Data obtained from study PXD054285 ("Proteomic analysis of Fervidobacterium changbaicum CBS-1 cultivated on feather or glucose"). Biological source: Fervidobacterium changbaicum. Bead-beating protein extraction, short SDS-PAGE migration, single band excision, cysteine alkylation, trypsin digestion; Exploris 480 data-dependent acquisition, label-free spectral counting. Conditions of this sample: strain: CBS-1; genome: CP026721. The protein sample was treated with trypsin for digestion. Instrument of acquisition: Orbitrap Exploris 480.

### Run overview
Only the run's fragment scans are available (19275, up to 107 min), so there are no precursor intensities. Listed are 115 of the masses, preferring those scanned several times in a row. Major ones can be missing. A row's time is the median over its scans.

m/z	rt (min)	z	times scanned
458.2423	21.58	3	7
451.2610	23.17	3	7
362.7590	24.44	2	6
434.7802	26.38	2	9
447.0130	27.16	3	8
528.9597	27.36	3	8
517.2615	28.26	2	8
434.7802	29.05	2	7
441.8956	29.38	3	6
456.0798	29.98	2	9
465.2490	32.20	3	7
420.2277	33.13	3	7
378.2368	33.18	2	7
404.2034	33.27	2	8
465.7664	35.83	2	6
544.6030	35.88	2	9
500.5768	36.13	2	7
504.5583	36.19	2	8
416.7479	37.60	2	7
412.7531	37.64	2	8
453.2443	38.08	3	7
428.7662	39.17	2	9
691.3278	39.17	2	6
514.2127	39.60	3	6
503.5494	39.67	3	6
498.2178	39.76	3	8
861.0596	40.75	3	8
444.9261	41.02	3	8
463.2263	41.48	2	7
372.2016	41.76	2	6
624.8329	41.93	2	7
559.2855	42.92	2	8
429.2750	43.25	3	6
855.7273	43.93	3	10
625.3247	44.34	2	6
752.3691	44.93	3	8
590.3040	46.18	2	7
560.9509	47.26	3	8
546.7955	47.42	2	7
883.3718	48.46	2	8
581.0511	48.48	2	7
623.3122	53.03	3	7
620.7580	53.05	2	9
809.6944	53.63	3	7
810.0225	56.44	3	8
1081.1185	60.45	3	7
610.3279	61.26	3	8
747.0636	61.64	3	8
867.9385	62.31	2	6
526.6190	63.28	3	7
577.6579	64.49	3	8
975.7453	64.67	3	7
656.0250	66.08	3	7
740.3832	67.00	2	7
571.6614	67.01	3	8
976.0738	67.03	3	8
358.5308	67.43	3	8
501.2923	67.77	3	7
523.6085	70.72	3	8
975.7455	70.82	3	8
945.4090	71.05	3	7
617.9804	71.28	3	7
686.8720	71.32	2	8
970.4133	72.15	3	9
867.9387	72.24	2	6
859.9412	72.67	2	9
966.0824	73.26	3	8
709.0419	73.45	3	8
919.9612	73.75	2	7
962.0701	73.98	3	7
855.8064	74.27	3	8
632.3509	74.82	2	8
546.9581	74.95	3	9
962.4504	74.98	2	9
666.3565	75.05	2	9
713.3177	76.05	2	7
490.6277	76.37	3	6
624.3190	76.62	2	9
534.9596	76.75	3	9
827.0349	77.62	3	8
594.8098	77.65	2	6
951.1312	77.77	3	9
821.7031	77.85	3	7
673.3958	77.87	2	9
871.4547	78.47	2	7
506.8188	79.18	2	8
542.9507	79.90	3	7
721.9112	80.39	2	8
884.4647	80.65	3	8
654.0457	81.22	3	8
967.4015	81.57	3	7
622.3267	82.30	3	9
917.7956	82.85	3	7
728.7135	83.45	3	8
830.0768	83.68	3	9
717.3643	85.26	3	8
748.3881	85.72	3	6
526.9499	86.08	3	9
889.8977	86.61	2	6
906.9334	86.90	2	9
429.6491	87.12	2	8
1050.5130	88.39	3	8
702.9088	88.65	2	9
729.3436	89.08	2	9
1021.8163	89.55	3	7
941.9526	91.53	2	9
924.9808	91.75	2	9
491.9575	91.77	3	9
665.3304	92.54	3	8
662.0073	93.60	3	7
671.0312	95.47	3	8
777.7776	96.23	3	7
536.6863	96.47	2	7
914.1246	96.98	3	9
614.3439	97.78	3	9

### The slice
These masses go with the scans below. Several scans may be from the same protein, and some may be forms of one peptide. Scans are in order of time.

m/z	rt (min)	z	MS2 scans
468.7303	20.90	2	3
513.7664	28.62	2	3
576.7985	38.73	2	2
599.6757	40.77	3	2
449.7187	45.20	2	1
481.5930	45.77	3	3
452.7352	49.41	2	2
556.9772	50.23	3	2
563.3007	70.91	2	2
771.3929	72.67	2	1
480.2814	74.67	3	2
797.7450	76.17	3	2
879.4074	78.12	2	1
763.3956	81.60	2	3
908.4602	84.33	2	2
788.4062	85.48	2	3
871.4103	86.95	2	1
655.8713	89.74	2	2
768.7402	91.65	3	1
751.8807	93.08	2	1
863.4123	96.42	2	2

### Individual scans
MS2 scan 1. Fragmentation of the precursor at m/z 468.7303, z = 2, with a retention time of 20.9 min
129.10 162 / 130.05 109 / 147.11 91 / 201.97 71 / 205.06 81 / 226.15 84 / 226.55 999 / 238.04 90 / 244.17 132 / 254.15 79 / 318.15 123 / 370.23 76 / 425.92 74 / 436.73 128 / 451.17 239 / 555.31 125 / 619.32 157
What it could be:
* M(ox)GIVEM(ox)PK	confident
Source protein: ABC transporter substrate-binding protein (CBS1_05495, A0ABX5QRX1)
Peak identities:
129.10 162 y1-H2O / 130.05 109 unassigned / 147.11 91 y1 / 201.97 71 unassigned / 205.06 81 b2 / 226.15 84 unassigned / 226.55 999 unassigned / 238.04 90 unassigned / 244.17 132 y2 / 254.15 79 unassigned / 318.15 123 b3 / 370.23 76 unassigned / 425.92 74 unassigned / 436.73 128 p-CH4SO++ / 451.17 239 unassigned / 555.31 125 unassigned / 619.32 157 y5

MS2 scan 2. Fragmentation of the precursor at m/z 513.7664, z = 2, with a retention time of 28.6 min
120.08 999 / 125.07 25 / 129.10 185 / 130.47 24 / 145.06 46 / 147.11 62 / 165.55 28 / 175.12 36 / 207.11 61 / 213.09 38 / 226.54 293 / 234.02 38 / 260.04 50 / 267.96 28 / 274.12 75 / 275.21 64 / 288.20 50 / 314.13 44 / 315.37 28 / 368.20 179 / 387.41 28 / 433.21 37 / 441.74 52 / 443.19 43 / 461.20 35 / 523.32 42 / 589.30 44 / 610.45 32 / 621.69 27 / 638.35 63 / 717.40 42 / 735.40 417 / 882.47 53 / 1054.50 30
What it could be:
* GSFPDTFKK	confident
Source protein: ABC transporter substrate-binding protein (CBS1_05495, A0ABX5QRX1)
Peak identities:
120.08 999 Imm-F / 125.07 25 unassigned / 129.10 185 y1-H2O / 130.47 24 unassigned / 145.06 46 b2 / 147.11 62 y1 / 165.55 28 unassigned / 175.12 36 unassigned / 207.11 61 unassigned / 213.09 38 int PD / 226.54 293 unassigned / 234.02 38 unassigned / 260.04 50 unassigned / 267.96 28 unassigned / 274.12 75 b3-H2O / 275.21 64 y2 / 288.20 50 unassigned / 314.13 44 int PDT / 315.37 28 unassigned / 368.20 179 y6++ / 387.41 28 unassigned / 433.21 37 unassigned / 441.74 52 y7++ / 443.19 43 unassigned / 461.20 35 int FPDT / 523.32 42 y4 / 589.30 44 int PDTFK / 610.45 32 unassigned / 621.69 27 unassigned / 638.35 63 y5 / 717.40 42 unassigned / 735.40 417 y6 / 882.47 53 y7 / 1054.50 30 unassigned

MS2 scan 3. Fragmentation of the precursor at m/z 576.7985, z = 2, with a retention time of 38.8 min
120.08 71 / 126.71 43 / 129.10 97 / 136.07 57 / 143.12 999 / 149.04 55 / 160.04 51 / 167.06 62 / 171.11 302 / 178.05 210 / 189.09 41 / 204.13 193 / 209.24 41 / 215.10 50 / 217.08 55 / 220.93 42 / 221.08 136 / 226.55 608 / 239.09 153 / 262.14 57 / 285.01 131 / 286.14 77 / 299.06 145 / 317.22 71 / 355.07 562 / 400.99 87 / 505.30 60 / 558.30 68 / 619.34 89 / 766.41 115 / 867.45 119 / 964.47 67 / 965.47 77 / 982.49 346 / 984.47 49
What it could be:
* AVDTFNSTIGK	probable
* AVDTFNTTVGK	unlikely
Source protein: ABC transporter substrate-binding protein (CBS1_05495, A0ABX5QRX1)
Peak identities, assuming the first:
120.08 71 Imm-F / 126.71 43 unassigned / 129.10 97 y1-H2O / 136.07 57 unassigned / 143.12 999 a2 / 149.04 55 unassigned / 160.04 51 unassigned / 167.06 62 unassigned / 171.11 302 b2 / 178.05 210 unassigned / 189.09 41 int ST / 204.13 193 y2 / 209.24 41 unassigned / 215.10 50 int VD / 217.08 55 int DT / 220.93 42 unassigned / 221.08 136 unassigned / 226.55 608 unassigned / 239.09 153 unassigned / 262.14 57 unassigned / 285.01 131 unassigned / 286.14 77 b3 / 299.06 145 unassigned / 317.22 71 y3 / 355.07 562 unassigned / 400.99 87 unassigned / 505.30 60 y5 / 558.30 68 unassigned / 619.34 89 y6 / 766.41 115 y7 / 867.45 119 y8 / 964.47 67 y9-H2O / 965.47 77 y9-NH3 / 982.49 346 y9 / 984.47 49 unassigned

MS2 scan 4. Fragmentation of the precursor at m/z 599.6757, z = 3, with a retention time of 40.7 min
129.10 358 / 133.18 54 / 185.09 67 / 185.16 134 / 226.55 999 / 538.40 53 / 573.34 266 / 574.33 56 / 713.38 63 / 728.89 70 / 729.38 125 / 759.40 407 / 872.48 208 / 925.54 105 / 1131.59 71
What it could be:
* LVKPDLSTALGEPNSKK	probable
Source protein: ABC transporter substrate-binding protein (CBS1_05495, A0ABX5QRX1)
Peak identities:
129.10 358 y1-H2O / 133.18 54 unassigned / 185.09 67 unassigned / 185.16 134 a2 / 226.55 999 unassigned / 538.40 53 unassigned / 573.34 266 y5 / 574.33 56 unassigned / 713.38 63 unassigned / 728.89 70 y14++ / 729.38 125 unassigned / 759.40 407 y7 / 872.48 208 y8 / 925.54 105 b9 / 1131.59 71 y11

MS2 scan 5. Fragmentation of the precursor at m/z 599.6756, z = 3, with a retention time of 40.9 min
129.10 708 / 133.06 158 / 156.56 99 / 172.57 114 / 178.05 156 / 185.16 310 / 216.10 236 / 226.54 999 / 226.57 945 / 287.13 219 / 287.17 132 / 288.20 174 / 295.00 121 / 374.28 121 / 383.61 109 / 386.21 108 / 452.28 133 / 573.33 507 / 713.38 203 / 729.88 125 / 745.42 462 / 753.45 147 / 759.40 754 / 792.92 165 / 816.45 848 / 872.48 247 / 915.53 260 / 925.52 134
Same precursor as scan 4 and at about the same time. The peaks in common include scan 4's b9, y5, y7 and y8.
What it could be:
* LVKPDLSTALGEPNSKK	probable
Source protein: ABC transporter substrate-binding protein (CBS1_05495, A0ABX5QRX1)
Peak identities:
129.10 708 y1-H2O / 133.06 158 unassigned / 156.56 99 unassigned / 172.57 114 unassigned / 178.05 156 unassigned / 185.16 310 a2 / 216.10 236 unassigned / 226.54 999 unassigned / 226.57 945 unassigned / 287.13 219 unassigned / 287.17 132 y5++ / 288.20 174 unassigned / 295.00 121 unassigned / 374.28 121 unassigned / 383.61 109 unassigned / 386.21 108 unassigned / 452.28 133 unassigned / 573.33 507 y5 / 713.38 203 unassigned / 729.88 125 unassigned / 745.42 462 unassigned / 753.45 147 b7 / 759.40 754 y7 / 792.92 165 y15++ / 816.45 848 unassigned / 872.48 247 y8 / 915.53 260 unassigned / 925.52 134 b9

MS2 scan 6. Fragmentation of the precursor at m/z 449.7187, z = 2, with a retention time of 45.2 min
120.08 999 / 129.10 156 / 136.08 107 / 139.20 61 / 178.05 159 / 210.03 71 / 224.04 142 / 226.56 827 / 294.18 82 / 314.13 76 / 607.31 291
What it could be:
* GSFPDTFK	probable
Source protein: ABC transporter substrate-binding protein (CBS1_05495, A0ABX5QRX1)
Peak identities:
120.08 999 Imm-F / 129.10 156 y1-H2O / 136.08 107 unassigned / 139.20 61 unassigned / 178.05 159 unassigned / 210.03 71 unassigned / 224.04 142 unassigned / 226.56 827 unassigned / 294.18 82 y2 / 314.13 76 int PDT / 607.31 291 y5

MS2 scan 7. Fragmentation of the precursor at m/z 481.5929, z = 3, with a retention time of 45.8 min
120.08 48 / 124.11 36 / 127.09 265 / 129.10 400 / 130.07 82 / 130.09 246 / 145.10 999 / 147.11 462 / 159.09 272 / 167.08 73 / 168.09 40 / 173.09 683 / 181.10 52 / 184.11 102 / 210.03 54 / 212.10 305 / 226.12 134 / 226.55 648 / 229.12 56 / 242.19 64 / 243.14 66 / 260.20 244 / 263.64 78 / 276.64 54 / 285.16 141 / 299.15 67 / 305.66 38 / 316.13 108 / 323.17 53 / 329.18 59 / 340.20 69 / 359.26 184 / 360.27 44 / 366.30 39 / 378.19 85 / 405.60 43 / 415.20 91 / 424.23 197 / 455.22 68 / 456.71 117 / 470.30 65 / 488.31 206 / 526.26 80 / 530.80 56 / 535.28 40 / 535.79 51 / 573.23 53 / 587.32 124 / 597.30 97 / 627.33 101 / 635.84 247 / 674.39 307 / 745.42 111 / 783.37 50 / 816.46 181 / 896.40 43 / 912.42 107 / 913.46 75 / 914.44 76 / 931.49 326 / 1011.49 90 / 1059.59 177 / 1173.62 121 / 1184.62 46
What it could be:
* ATPNKDAAWEVLK	confident
Source protein: ABC transporter substrate-binding protein (CBS1_05495, A0ABX5QRX1)
Peak identities:
120.08 48 unassigned / 124.11 36 unassigned / 127.09 265 unassigned / 129.10 400 y1-H2O / 130.07 82 unassigned / 130.09 246 y1-NH3 / 145.10 999 a2 / 147.11 462 y1 / 159.09 272 Imm-W / 167.08 73 unassigned / 168.09 40 unassigned / 173.09 683 b2 / 181.10 52 unassigned / 184.11 102 int PN-CO / 210.03 54 unassigned / 212.10 305 int PN / 226.12 134 unassigned / 226.55 648 unassigned / 229.12 56 int EV / 242.19 64 y2-H2O / 243.14 66 int NK / 260.20 244 y2 / 263.64 78 unassigned / 276.64 54 unassigned / 285.16 141 unassigned / 299.15 67 unassigned / 305.66 38 unassigned / 316.13 108 int WE / 323.17 53 unassigned / 329.18 59 y5-NH3++ / 340.20 69 int PNK / 359.26 184 y3 / 360.27 44 unassigned / 366.30 39 unassigned / 378.19 85 unassigned / 405.60 43 unassigned / 415.20 91 int WEV / 424.23 197 y11+++ / 455.22 68 int PNKD / 456.71 117 unassigned / 470.30 65 y4-H2O / 488.31 206 y4 / 526.26 80 int PNKDA / 530.80 56 unassigned / 535.28 40 unassigned / 535.79 51 unassigned / 573.23 53 unassigned / 587.32 124 y10++ / 597.30 97 int PNKDAA / 627.33 101 y11-NH3++ / 635.84 247 y11++ / 674.39 307 y5 / 745.42 111 y6 / 783.37 50 unassigned / 816.46 181 y7 / 896.40 43 unassigned / 912.42 107 unassigned / 913.46 75 unassigned / 914.44 76 unassigned / 931.49 326 y8 / 1011.49 90 unassigned / 1059.59 177 y9 / 1173.62 121 y10 / 1184.62 46 unassigned

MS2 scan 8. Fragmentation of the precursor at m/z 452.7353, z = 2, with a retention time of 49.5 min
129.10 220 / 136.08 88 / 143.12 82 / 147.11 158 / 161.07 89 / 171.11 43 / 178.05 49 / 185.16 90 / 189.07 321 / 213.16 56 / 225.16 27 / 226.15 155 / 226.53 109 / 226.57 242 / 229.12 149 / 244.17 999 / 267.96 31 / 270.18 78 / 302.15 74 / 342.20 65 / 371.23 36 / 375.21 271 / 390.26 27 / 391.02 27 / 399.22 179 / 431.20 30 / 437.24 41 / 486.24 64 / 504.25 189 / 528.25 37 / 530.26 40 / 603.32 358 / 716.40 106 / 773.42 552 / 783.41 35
What it could be:
* MGIVEMPK	confident
Source protein: ABC transporter substrate-binding protein (CBS1_05495, A0ABX5QRX1)
Peak identities:
129.10 220 y1-H2O / 136.08 88 unassigned / 143.12 82 int GI-CO / 147.11 158 y1 / 161.07 89 a2 / 171.11 43 int GI / 178.05 49 unassigned / 185.16 90 int IV-CO / 189.07 321 b2 / 213.16 56 int IV / 225.16 27 unassigned / 226.15 155 y2-H2O / 226.53 109 unassigned / 226.57 242 unassigned / 229.12 149 int VE / 244.17 999 y2 / 267.96 31 unassigned / 270.18 78 int GIV / 302.15 74 b3 / 342.20 65 int IVE / 371.23 36 unassigned / 375.21 271 y3 / 390.26 27 unassigned / 391.02 27 unassigned / 399.22 179 int GIVE / 431.20 30 unassigned / 437.24 41 unassigned / 486.24 64 y4-H2O / 504.25 189 y4 / 528.25 37 unassigned / 530.26 40 unassigned / 603.32 358 y5 / 716.40 106 y6 / 773.42 552 y7 / 783.41 35 unassigned

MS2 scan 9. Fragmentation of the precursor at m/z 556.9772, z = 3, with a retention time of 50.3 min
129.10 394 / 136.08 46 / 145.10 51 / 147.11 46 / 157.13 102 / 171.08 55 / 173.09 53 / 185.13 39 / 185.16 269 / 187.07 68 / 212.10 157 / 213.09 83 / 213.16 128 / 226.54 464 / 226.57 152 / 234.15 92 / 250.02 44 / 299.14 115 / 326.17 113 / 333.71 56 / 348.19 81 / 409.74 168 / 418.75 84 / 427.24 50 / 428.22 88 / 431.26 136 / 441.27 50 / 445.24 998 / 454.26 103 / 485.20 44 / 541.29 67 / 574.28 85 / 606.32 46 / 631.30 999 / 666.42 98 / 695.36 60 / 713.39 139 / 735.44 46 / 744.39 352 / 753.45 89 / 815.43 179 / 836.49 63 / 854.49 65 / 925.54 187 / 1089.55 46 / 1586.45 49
Compared with scan 5, this peptide measures about 128.10 Da lighter. The peaks in common include that scan's b7 and b9. Shifted by that mass: scan 5's y5 to 445.24 (y4 here), y7 to 631.30 (y6 here), y8 to 744.39 (y7 here).
What it could be:
* LVKPDLSTALGEPNSK	confident
Source protein: ABC transporter substrate-binding protein (CBS1_05495, A0ABX5QRX1)
Peak identities:
129.10 394 y1-H2O / 136.08 46 unassigned / 145.10 51 int TA-CO / 147.11 46 y1 / 157.13 102 int AL-CO / 171.08 55 unassigned / 173.09 53 int TA / 185.13 39 int AL / 185.16 269 a2 / 187.07 68 int GE / 212.10 157 int PN / 213.09 83 int PD / 213.16 128 b2 / 226.54 464 unassigned / 226.57 152 unassigned / 234.15 92 y2 / 250.02 44 unassigned / 299.14 115 int PNS / 326.17 113 int PDL / 333.71 56 b6++ / 348.19 81 y3 / 409.74 168 unassigned / 418.75 84 b8-H2O++ / 427.24 50 y4-H2O / 428.22 88 y4-NH3 / 431.26 136 unassigned / 441.27 50 unassigned / 445.24 998 y4 / 454.26 103 b9-H2O++ / 485.20 44 unassigned / 541.29 67 unassigned / 574.28 85 y5 / 606.32 46 unassigned / 631.30 999 y6 / 666.42 98 b6 / 695.36 60 unassigned / 713.39 139 unassigned / 735.44 46 b7-H2O / 744.39 352 y7 / 753.45 89 b7 / 815.43 179 y8 / 836.49 63 b8-H2O / 854.49 65 b8 / 925.54 187 b9 / 1089.55 46 unassigned / 1586.45 49 unassigned

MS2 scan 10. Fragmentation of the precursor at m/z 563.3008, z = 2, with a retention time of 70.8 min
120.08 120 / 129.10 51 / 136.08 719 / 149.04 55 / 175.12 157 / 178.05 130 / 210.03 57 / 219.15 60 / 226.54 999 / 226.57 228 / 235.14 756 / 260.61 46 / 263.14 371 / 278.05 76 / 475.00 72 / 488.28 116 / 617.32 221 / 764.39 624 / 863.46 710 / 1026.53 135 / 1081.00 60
What it could be:
* VYVFEELAR	confident
Source protein: ABC transporter substrate-binding protein (CBS1_05495, A0ABX5QRX1)
Peak identities:
120.08 120 Imm-F / 129.10 51 unassigned / 136.08 719 Imm-Y / 149.04 55 unassigned / 175.12 157 y1 / 178.05 130 unassigned / 210.03 57 unassigned / 219.15 60 unassigned / 226.54 999 unassigned / 226.57 228 unassigned / 235.14 756 a2 / 260.61 46 unassigned / 263.14 371 b2 / 278.05 76 unassigned / 475.00 72 unassigned / 488.28 116 y4 / 617.32 221 y5 / 764.39 624 y6 / 863.46 710 y7 / 1026.53 135 y8 / 1081.00 60 unassigned

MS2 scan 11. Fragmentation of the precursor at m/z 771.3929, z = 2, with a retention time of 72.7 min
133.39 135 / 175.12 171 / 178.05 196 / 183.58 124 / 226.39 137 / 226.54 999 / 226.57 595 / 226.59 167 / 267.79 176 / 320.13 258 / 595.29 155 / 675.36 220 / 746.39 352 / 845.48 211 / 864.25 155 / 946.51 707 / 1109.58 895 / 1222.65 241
What it could be:
* ATM(ox)IYTVAWSINR	confident
Source protein: ABC transporter substrate-binding protein (CBS1_05495, A0ABX5QRX1)
Peak identities:
133.39 135 unassigned / 175.12 171 y1 / 178.05 196 unassigned / 183.58 124 unassigned / 226.39 137 unassigned / 226.54 999 unassigned / 226.57 595 unassigned / 226.59 167 unassigned / 267.79 176 unassigned / 320.13 258 b3 / 595.29 155 unassigned / 675.36 220 y5 / 746.39 352 y6 / 845.48 211 unassigned / 864.25 155 unassigned / 946.51 707 y8 / 1109.58 895 y9 / 1222.65 241 y10

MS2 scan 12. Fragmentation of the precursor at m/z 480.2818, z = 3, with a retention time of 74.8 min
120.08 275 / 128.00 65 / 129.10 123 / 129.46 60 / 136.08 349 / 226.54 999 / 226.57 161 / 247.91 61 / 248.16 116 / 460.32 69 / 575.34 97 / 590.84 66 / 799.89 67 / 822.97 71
What it could be:
* KAIQFYIDLVTK	possible
* KALQFYIDLVTK	possible
Source protein: ABC transporter substrate-binding protein (CBS1_05495, A0ABX5QRX1)
Peak identities, assuming the first:
120.08 275 Imm-F / 128.00 65 unassigned / 129.10 123 y1-H2O / 129.46 60 unassigned / 136.08 349 Imm-Y / 226.54 999 unassigned / 226.57 161 unassigned / 247.91 61 unassigned / 248.16 116 y2 / 460.32 69 y4 / 575.34 97 y5 / 590.84 66 unassigned / 799.89 67 unassigned / 822.97 71 unassigned

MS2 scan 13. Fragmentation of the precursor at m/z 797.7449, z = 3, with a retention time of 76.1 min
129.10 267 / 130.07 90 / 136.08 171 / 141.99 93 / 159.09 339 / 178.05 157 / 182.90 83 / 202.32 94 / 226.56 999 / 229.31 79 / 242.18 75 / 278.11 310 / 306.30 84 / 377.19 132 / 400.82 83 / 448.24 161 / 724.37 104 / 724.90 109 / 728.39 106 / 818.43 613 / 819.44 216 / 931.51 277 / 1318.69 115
What it could be:
* YNVAKEPSALGSGWLGEAIATEK	possible
Source protein: ABC transporter substrate-binding protein (CBS1_05495, A0ABX5QRX1), if the peptide is right
Peak identities:
129.10 267 y1-H2O / 130.07 90 y2-NH3++ / 136.08 171 Imm-Y / 141.99 93 unassigned / 159.09 339 Imm-W / 178.05 157 unassigned / 182.90 83 unassigned / 202.32 94 unassigned / 226.56 999 unassigned / 229.31 79 unassigned / 242.18 75 unassigned / 278.11 310 b2 / 306.30 84 unassigned / 377.19 132 unassigned / 400.82 83 unassigned / 448.24 161 y4 / 724.37 104 unassigned / 724.90 109 unassigned / 728.39 106 unassigned / 818.43 613 y8 / 819.44 216 unassigned / 931.51 277 y9 / 1318.69 115 y13

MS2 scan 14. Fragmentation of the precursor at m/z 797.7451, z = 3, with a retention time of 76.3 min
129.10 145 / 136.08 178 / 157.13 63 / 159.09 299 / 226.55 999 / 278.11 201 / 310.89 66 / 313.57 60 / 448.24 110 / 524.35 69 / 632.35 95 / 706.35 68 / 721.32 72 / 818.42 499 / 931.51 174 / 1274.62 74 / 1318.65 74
What it could be:
* YNVAKEPSALGSGWLGEAIATEK	probable
Source protein: ABC transporter substrate-binding protein (CBS1_05495, A0ABX5QRX1)
Peak identities:
129.10 145 y1-H2O / 136.08 178 Imm-Y / 157.13 63 unassigned / 159.09 299 Imm-W / 226.55 999 unassigned / 278.11 201 b2 / 310.89 66 unassigned / 313.57 60 unassigned / 448.24 110 y4 / 524.35 69 unassigned / 632.35 95 y6 / 706.35 68 unassigned / 721.32 72 unassigned / 818.42 499 y8 / 931.51 174 y9 / 1274.62 74 b13 / 1318.65 74 y13

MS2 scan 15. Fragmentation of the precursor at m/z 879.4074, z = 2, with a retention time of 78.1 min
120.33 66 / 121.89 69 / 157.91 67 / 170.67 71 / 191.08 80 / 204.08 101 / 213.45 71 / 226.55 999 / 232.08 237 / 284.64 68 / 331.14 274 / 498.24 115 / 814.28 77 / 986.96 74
What it could be:
* C(cam)AVVM(ox)EGPWTIGFM(ox)K	possible
Source protein: ABC transporter substrate-binding protein (CBS1_05495, A0ABX5QRX1), if the peptide is right
Peak identities:
120.33 66 unassigned / 121.89 69 unassigned / 157.91 67 unassigned / 170.67 71 unassigned / 191.08 80 unassigned / 204.08 101 a2 / 213.45 71 unassigned / 226.55 999 unassigned / 232.08 237 b2 / 284.64 68 unassigned / 331.14 274 b3 / 498.24 115 y4 / 814.28 77 unassigned / 986.96 74 unassigned

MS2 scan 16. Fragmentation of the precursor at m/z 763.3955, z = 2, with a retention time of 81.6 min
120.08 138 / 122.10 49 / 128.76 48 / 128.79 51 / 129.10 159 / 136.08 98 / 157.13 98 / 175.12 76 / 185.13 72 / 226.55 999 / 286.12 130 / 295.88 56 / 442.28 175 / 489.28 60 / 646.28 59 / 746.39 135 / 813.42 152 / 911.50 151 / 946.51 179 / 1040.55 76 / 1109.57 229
Relative to scan 11, the neutral mass is about 15.99 Da lighter. Shared peaks include scan 11's y1, y6, y8 and y9.
What it could be:
* ATMIYTVAWSINR	probable
Source protein: ABC transporter substrate-binding protein (CBS1_05495, A0ABX5QRX1)
Peak identities:
120.08 138 unassigned / 122.10 49 unassigned / 128.76 48 unassigned / 128.79 51 unassigned / 129.10 159 unassigned / 136.08 98 Imm-Y / 157.13 98 unassigned / 175.12 76 y1 / 185.13 72 unassigned / 226.55 999 unassigned / 286.12 130 b3-H2O / 295.88 56 unassigned / 442.28 175 unassigned / 489.28 60 y4 / 646.28 59 unassigned / 746.39 135 y6 / 813.42 152 unassigned / 911.50 151 unassigned / 946.51 179 y8 / 1040.55 76 unassigned / 1109.57 229 y9

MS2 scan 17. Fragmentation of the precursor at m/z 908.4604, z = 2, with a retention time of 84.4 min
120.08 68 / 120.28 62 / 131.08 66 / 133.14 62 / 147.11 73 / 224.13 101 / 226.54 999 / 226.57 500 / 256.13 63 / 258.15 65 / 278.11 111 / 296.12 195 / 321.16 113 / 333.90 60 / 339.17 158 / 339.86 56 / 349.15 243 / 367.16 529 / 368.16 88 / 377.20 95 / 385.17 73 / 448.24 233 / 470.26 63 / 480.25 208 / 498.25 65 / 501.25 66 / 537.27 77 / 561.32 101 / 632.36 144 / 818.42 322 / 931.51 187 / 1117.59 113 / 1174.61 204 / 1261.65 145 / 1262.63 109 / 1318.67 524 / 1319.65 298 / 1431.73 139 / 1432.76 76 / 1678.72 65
Compared with scan 14, this peptide measures about 575.31 Da lighter. The peaks in common include scan 14's y4, y6, y8, y9 and y13.
What it could be:
* EPSALGSGWLGEAIATEK	confident
Source protein: ABC transporter substrate-binding protein (CBS1_05495, A0ABX5QRX1)
Peak identities:
120.08 68 unassigned / 120.28 62 unassigned / 131.08 66 unassigned / 133.14 62 unassigned / 147.11 73 y1 / 224.13 101 unassigned / 226.54 999 unassigned / 226.57 500 unassigned / 256.13 63 int PSA / 258.15 65 y2-H2O / 278.11 111 unassigned / 296.12 195 b3-H2O / 321.16 113 unassigned / 333.90 60 unassigned / 339.17 158 unassigned / 339.86 56 unassigned / 349.15 243 unassigned / 367.16 529 b4-H2O / 368.16 88 unassigned / 377.20 95 y3 / 385.17 73 b4 / 448.24 233 y4 / 470.26 63 a5 / 480.25 208 b5-H2O / 498.25 65 b5 / 501.25 66 unassigned / 537.27 77 b6-H2O / 561.32 101 y5 / 632.36 144 y6 / 818.42 322 y8 / 931.51 187 y9 / 1117.59 113 y10 / 1174.61 204 y11 / 1261.65 145 y12 / 1262.63 109 unassigned / 1318.67 524 y13 / 1319.65 298 unassigned / 1431.73 139 y14 / 1432.76 76 unassigned / 1678.72 65 unassigned

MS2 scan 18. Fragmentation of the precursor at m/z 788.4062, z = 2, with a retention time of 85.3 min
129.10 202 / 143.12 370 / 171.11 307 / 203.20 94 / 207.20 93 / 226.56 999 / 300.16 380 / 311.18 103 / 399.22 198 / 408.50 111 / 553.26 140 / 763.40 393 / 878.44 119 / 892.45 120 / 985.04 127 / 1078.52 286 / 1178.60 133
What it could be:
* GIEVVWEPIAGDYK	confident
Source protein: ABC transporter substrate-binding protein (CBS1_05495, A0ABX5QRX1)
Peak identities:
129.10 202 y1-H2O / 143.12 370 a2 / 171.11 307 b2 / 203.20 94 unassigned / 207.20 93 unassigned / 226.56 999 unassigned / 300.16 380 b3 / 311.18 103 unassigned / 399.22 198 b4 / 408.50 111 unassigned / 553.26 140 y5 / 763.40 393 y7 / 878.44 119 unassigned / 892.45 120 y8 / 985.04 127 unassigned / 1078.52 286 y9 / 1178.60 133 unassigned

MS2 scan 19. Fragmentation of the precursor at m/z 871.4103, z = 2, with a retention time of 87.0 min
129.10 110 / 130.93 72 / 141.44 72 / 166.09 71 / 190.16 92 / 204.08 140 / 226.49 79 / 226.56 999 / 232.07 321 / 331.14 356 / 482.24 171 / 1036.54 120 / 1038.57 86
What it could be:
* C(cam)AVVM(ox)EGPWTIGFMK	probable
Source protein: ABC transporter substrate-binding protein (CBS1_05495, A0ABX5QRX1)
Peak identities:
129.10 110 y1-H2O / 130.93 72 unassigned / 141.44 72 unassigned / 166.09 71 unassigned / 190.16 92 unassigned / 204.08 140 a2 / 226.49 79 unassigned / 226.56 999 unassigned / 232.07 321 b2 / 331.14 356 b3 / 482.24 171 y4 / 1036.54 120 y9 / 1038.57 86 unassigned

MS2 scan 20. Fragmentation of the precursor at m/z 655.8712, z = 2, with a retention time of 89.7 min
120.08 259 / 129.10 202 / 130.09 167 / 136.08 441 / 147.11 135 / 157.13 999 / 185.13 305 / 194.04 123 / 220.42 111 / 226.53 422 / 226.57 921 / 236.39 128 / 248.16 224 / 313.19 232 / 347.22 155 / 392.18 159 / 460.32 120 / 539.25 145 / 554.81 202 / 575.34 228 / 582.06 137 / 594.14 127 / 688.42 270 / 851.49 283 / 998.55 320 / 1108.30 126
What it could be:
* AIQFYIDLVTK	possible
* ALQFYIDLVTK	possible
Source protein: ABC transporter substrate-binding protein (CBS1_05495, A0ABX5QRX1)
Peak identities, assuming the first:
120.08 259 Imm-F / 129.10 202 y1-H2O / 130.09 167 y1-NH3 / 136.08 441 Imm-Y / 147.11 135 y1 / 157.13 999 a2 / 185.13 305 b2 / 194.04 123 unassigned / 220.42 111 unassigned / 226.53 422 unassigned / 226.57 921 unassigned / 236.39 128 unassigned / 248.16 224 y2 / 313.19 232 b3 / 347.22 155 unassigned / 392.18 159 int YID / 460.32 120 y4 / 539.25 145 int FYID / 554.81 202 y9-H2O++ / 575.34 228 y5 / 582.06 137 unassigned / 594.14 127 unassigned / 688.42 270 y6 / 851.49 283 y7 / 998.55 320 y8 / 1108.30 126 unassigned

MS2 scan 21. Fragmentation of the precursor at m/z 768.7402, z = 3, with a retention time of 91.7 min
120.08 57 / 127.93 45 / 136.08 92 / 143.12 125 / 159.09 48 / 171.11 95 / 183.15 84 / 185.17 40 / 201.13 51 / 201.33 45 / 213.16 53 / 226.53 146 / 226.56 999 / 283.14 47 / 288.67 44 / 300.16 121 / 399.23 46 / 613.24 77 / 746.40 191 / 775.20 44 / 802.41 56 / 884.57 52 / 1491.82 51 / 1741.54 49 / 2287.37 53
Relative to scan 18, the neutral mass is about 728.40 Da heavier. Recurring here: scan 18's b2, b3 and b4. Moved by the same mass: that scan's y7 to 1491.82 (y13 here).
What it could be:
* GIEVVWEPIAGDYKQVLMTR	possible
Source protein: ABC transporter substrate-binding protein (CBS1_05495, A0ABX5QRX1), if the peptide is right
Peak identities:
120.08 57 unassigned / 127.93 45 unassigned / 136.08 92 Imm-Y / 143.12 125 a2 / 159.09 48 Imm-W / 171.11 95 b2 / 183.15 84 unassigned / 185.17 40 unassigned / 201.13 51 unassigned / 201.33 45 unassigned / 213.16 53 unassigned / 226.53 146 unassigned / 226.56 999 unassigned / 283.14 47 unassigned / 288.67 44 unassigned / 300.16 121 b3 / 399.23 46 b4 / 613.24 77 unassigned / 746.40 191 y13++ / 775.20 44 unassigned / 802.41 56 y14-NH3++ / 884.57 52 unassigned / 1491.82 51 y13 / 1741.54 49 unassigned / 2287.37 53 unassigned

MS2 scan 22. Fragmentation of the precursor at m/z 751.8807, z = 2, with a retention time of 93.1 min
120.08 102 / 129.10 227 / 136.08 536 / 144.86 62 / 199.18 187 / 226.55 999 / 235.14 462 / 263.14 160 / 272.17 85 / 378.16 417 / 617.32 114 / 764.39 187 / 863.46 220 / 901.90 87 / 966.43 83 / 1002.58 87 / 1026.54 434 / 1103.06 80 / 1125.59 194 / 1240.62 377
Compared with scan 10, this peptide measures about 377.16 Da heavier. Recurring here: scan 10's y5, y6 and y7.
What it could be:
* YVDVYVFEELAR	confident
Source protein: ABC transporter substrate-binding protein (CBS1_05495, A0ABX5QRX1)
Peak identities:
120.08 102 Imm-F / 129.10 227 unassigned / 136.08 536 Imm-Y / 144.86 62 unassigned / 199.18 187 unassigned / 226.55 999 unassigned / 235.14 462 a2 / 263.14 160 b2 / 272.17 85 unassigned / 378.16 417 b3 / 617.32 114 y5 / 764.39 187 y6 / 863.46 220 y7 / 901.90 87 unassigned / 966.43 83 unassigned / 1002.58 87 unassigned / 1026.54 434 unassigned / 1103.06 80 unassigned / 1125.59 194 y9 / 1240.62 377 y10

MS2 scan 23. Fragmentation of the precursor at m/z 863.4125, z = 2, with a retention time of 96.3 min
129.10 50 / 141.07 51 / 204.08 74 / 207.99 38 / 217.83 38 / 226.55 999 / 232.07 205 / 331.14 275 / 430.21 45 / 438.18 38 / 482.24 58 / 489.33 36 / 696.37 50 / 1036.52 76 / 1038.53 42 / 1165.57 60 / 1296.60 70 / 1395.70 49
Relative to scan 19, this peptide measures about 16.00 Da lighter. Recurring here: that scan's b2, b3, y4 and y9.
What it could be:
* C(cam)AVVMEGPWTIGFMK	confident
Source protein: ABC transporter substrate-binding protein (CBS1_05495, A0ABX5QRX1)
Peak identities:
129.10 50 y1-H2O / 141.07 51 unassigned / 204.08 74 a2 / 207.99 38 unassigned / 217.83 38 unassigned / 226.55 999 unassigned / 232.07 205 b2 / 331.14 275 b3 / 430.21 45 b4 / 438.18 38 unassigned / 482.24 58 y4 / 489.33 36 unassigned / 696.37 50 y6 / 1036.52 76 y9 / 1038.53 42 unassigned / 1165.57 60 y10 / 1296.60 70 y11 / 1395.70 49 unassigned

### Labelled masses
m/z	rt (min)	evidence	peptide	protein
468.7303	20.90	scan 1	M(ox)GIVEM(ox)PK	ABC transporter substrate-binding protein (A0ABX5QRX1)
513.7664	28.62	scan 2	GSFPDTFKK	ABC transporter substrate-binding protein (A0ABX5QRX1)
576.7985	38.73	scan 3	AVDTFNSTIGK	ABC transporter substrate-binding protein (A0ABX5QRX1)
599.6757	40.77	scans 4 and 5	LVKPDLSTALGEPNSKK	ABC transporter substrate-binding protein (A0ABX5QRX1)
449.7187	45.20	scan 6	GSFPDTFK	ABC transporter substrate-binding protein (A0ABX5QRX1)
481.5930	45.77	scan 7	ATPNKDAAWEVLK	ABC transporter substrate-binding protein (A0ABX5QRX1)
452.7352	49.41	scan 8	MGIVEMPK	ABC transporter substrate-binding protein (A0ABX5QRX1)
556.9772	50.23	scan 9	LVKPDLSTALGEPNSK	ABC transporter substrate-binding protein (A0ABX5QRX1)
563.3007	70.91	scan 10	VYVFEELAR	ABC transporter substrate-binding protein (A0ABX5QRX1)
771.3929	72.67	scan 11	ATM(ox)IYTVAWSINR	ABC transporter substrate-binding protein (A0ABX5QRX1)
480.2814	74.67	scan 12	KAIQFYIDLVTK (I or L uncertain)	ABC transporter substrate-binding protein (A0ABX5QRX1)
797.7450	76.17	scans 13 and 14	YNVAKEPSALGSGWLGEAIATEK	ABC transporter substrate-binding protein (A0ABX5QRX1)
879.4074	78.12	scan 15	C(cam)AVVM(ox)EGPWTIGFM(ox)K (uncertain)	ABC transporter substrate-binding protein (A0ABX5QRX1), if the peptide is right
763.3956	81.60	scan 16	ATMIYTVAWSINR	ABC transporter substrate-binding protein (A0ABX5QRX1)
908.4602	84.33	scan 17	EPSALGSGWLGEAIATEK	ABC transporter substrate-binding protein (A0ABX5QRX1)
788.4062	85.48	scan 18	GIEVVWEPIAGDYK	ABC transporter substrate-binding protein (A0ABX5QRX1)
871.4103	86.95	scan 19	C(cam)AVVM(ox)EGPWTIGFMK	ABC transporter substrate-binding protein (A0ABX5QRX1)
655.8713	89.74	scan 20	AIQFYIDLVTK (I or L uncertain)	ABC transporter substrate-binding protein (A0ABX5QRX1)
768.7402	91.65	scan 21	GIEVVWEPIAGDYKQVLMTR (uncertain)	ABC transporter substrate-binding protein (A0ABX5QRX1), if the peptide is right
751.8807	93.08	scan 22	YVDVYVFEELAR	ABC transporter substrate-binding protein (A0ABX5QRX1)
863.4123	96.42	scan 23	C(cam)AVVMEGPWTIGFMK	ABC transporter substrate-binding protein (A0ABX5QRX1)

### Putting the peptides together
- Scans 1, 2, 3, 4, 5, 6, 7, 8, 9, 10, 11, 12, 14, 16, 17, 18, 19, 20, 22 and 23: 16 peptides of ABC transporter substrate-binding protein (CBS1_05495, A0ABX5QRX1). These scans cover residues 41-51, 54-67, 84-95, 202-284 and 289-314 of its 406 residues. Scans 13, 15 and 21 may belong here too.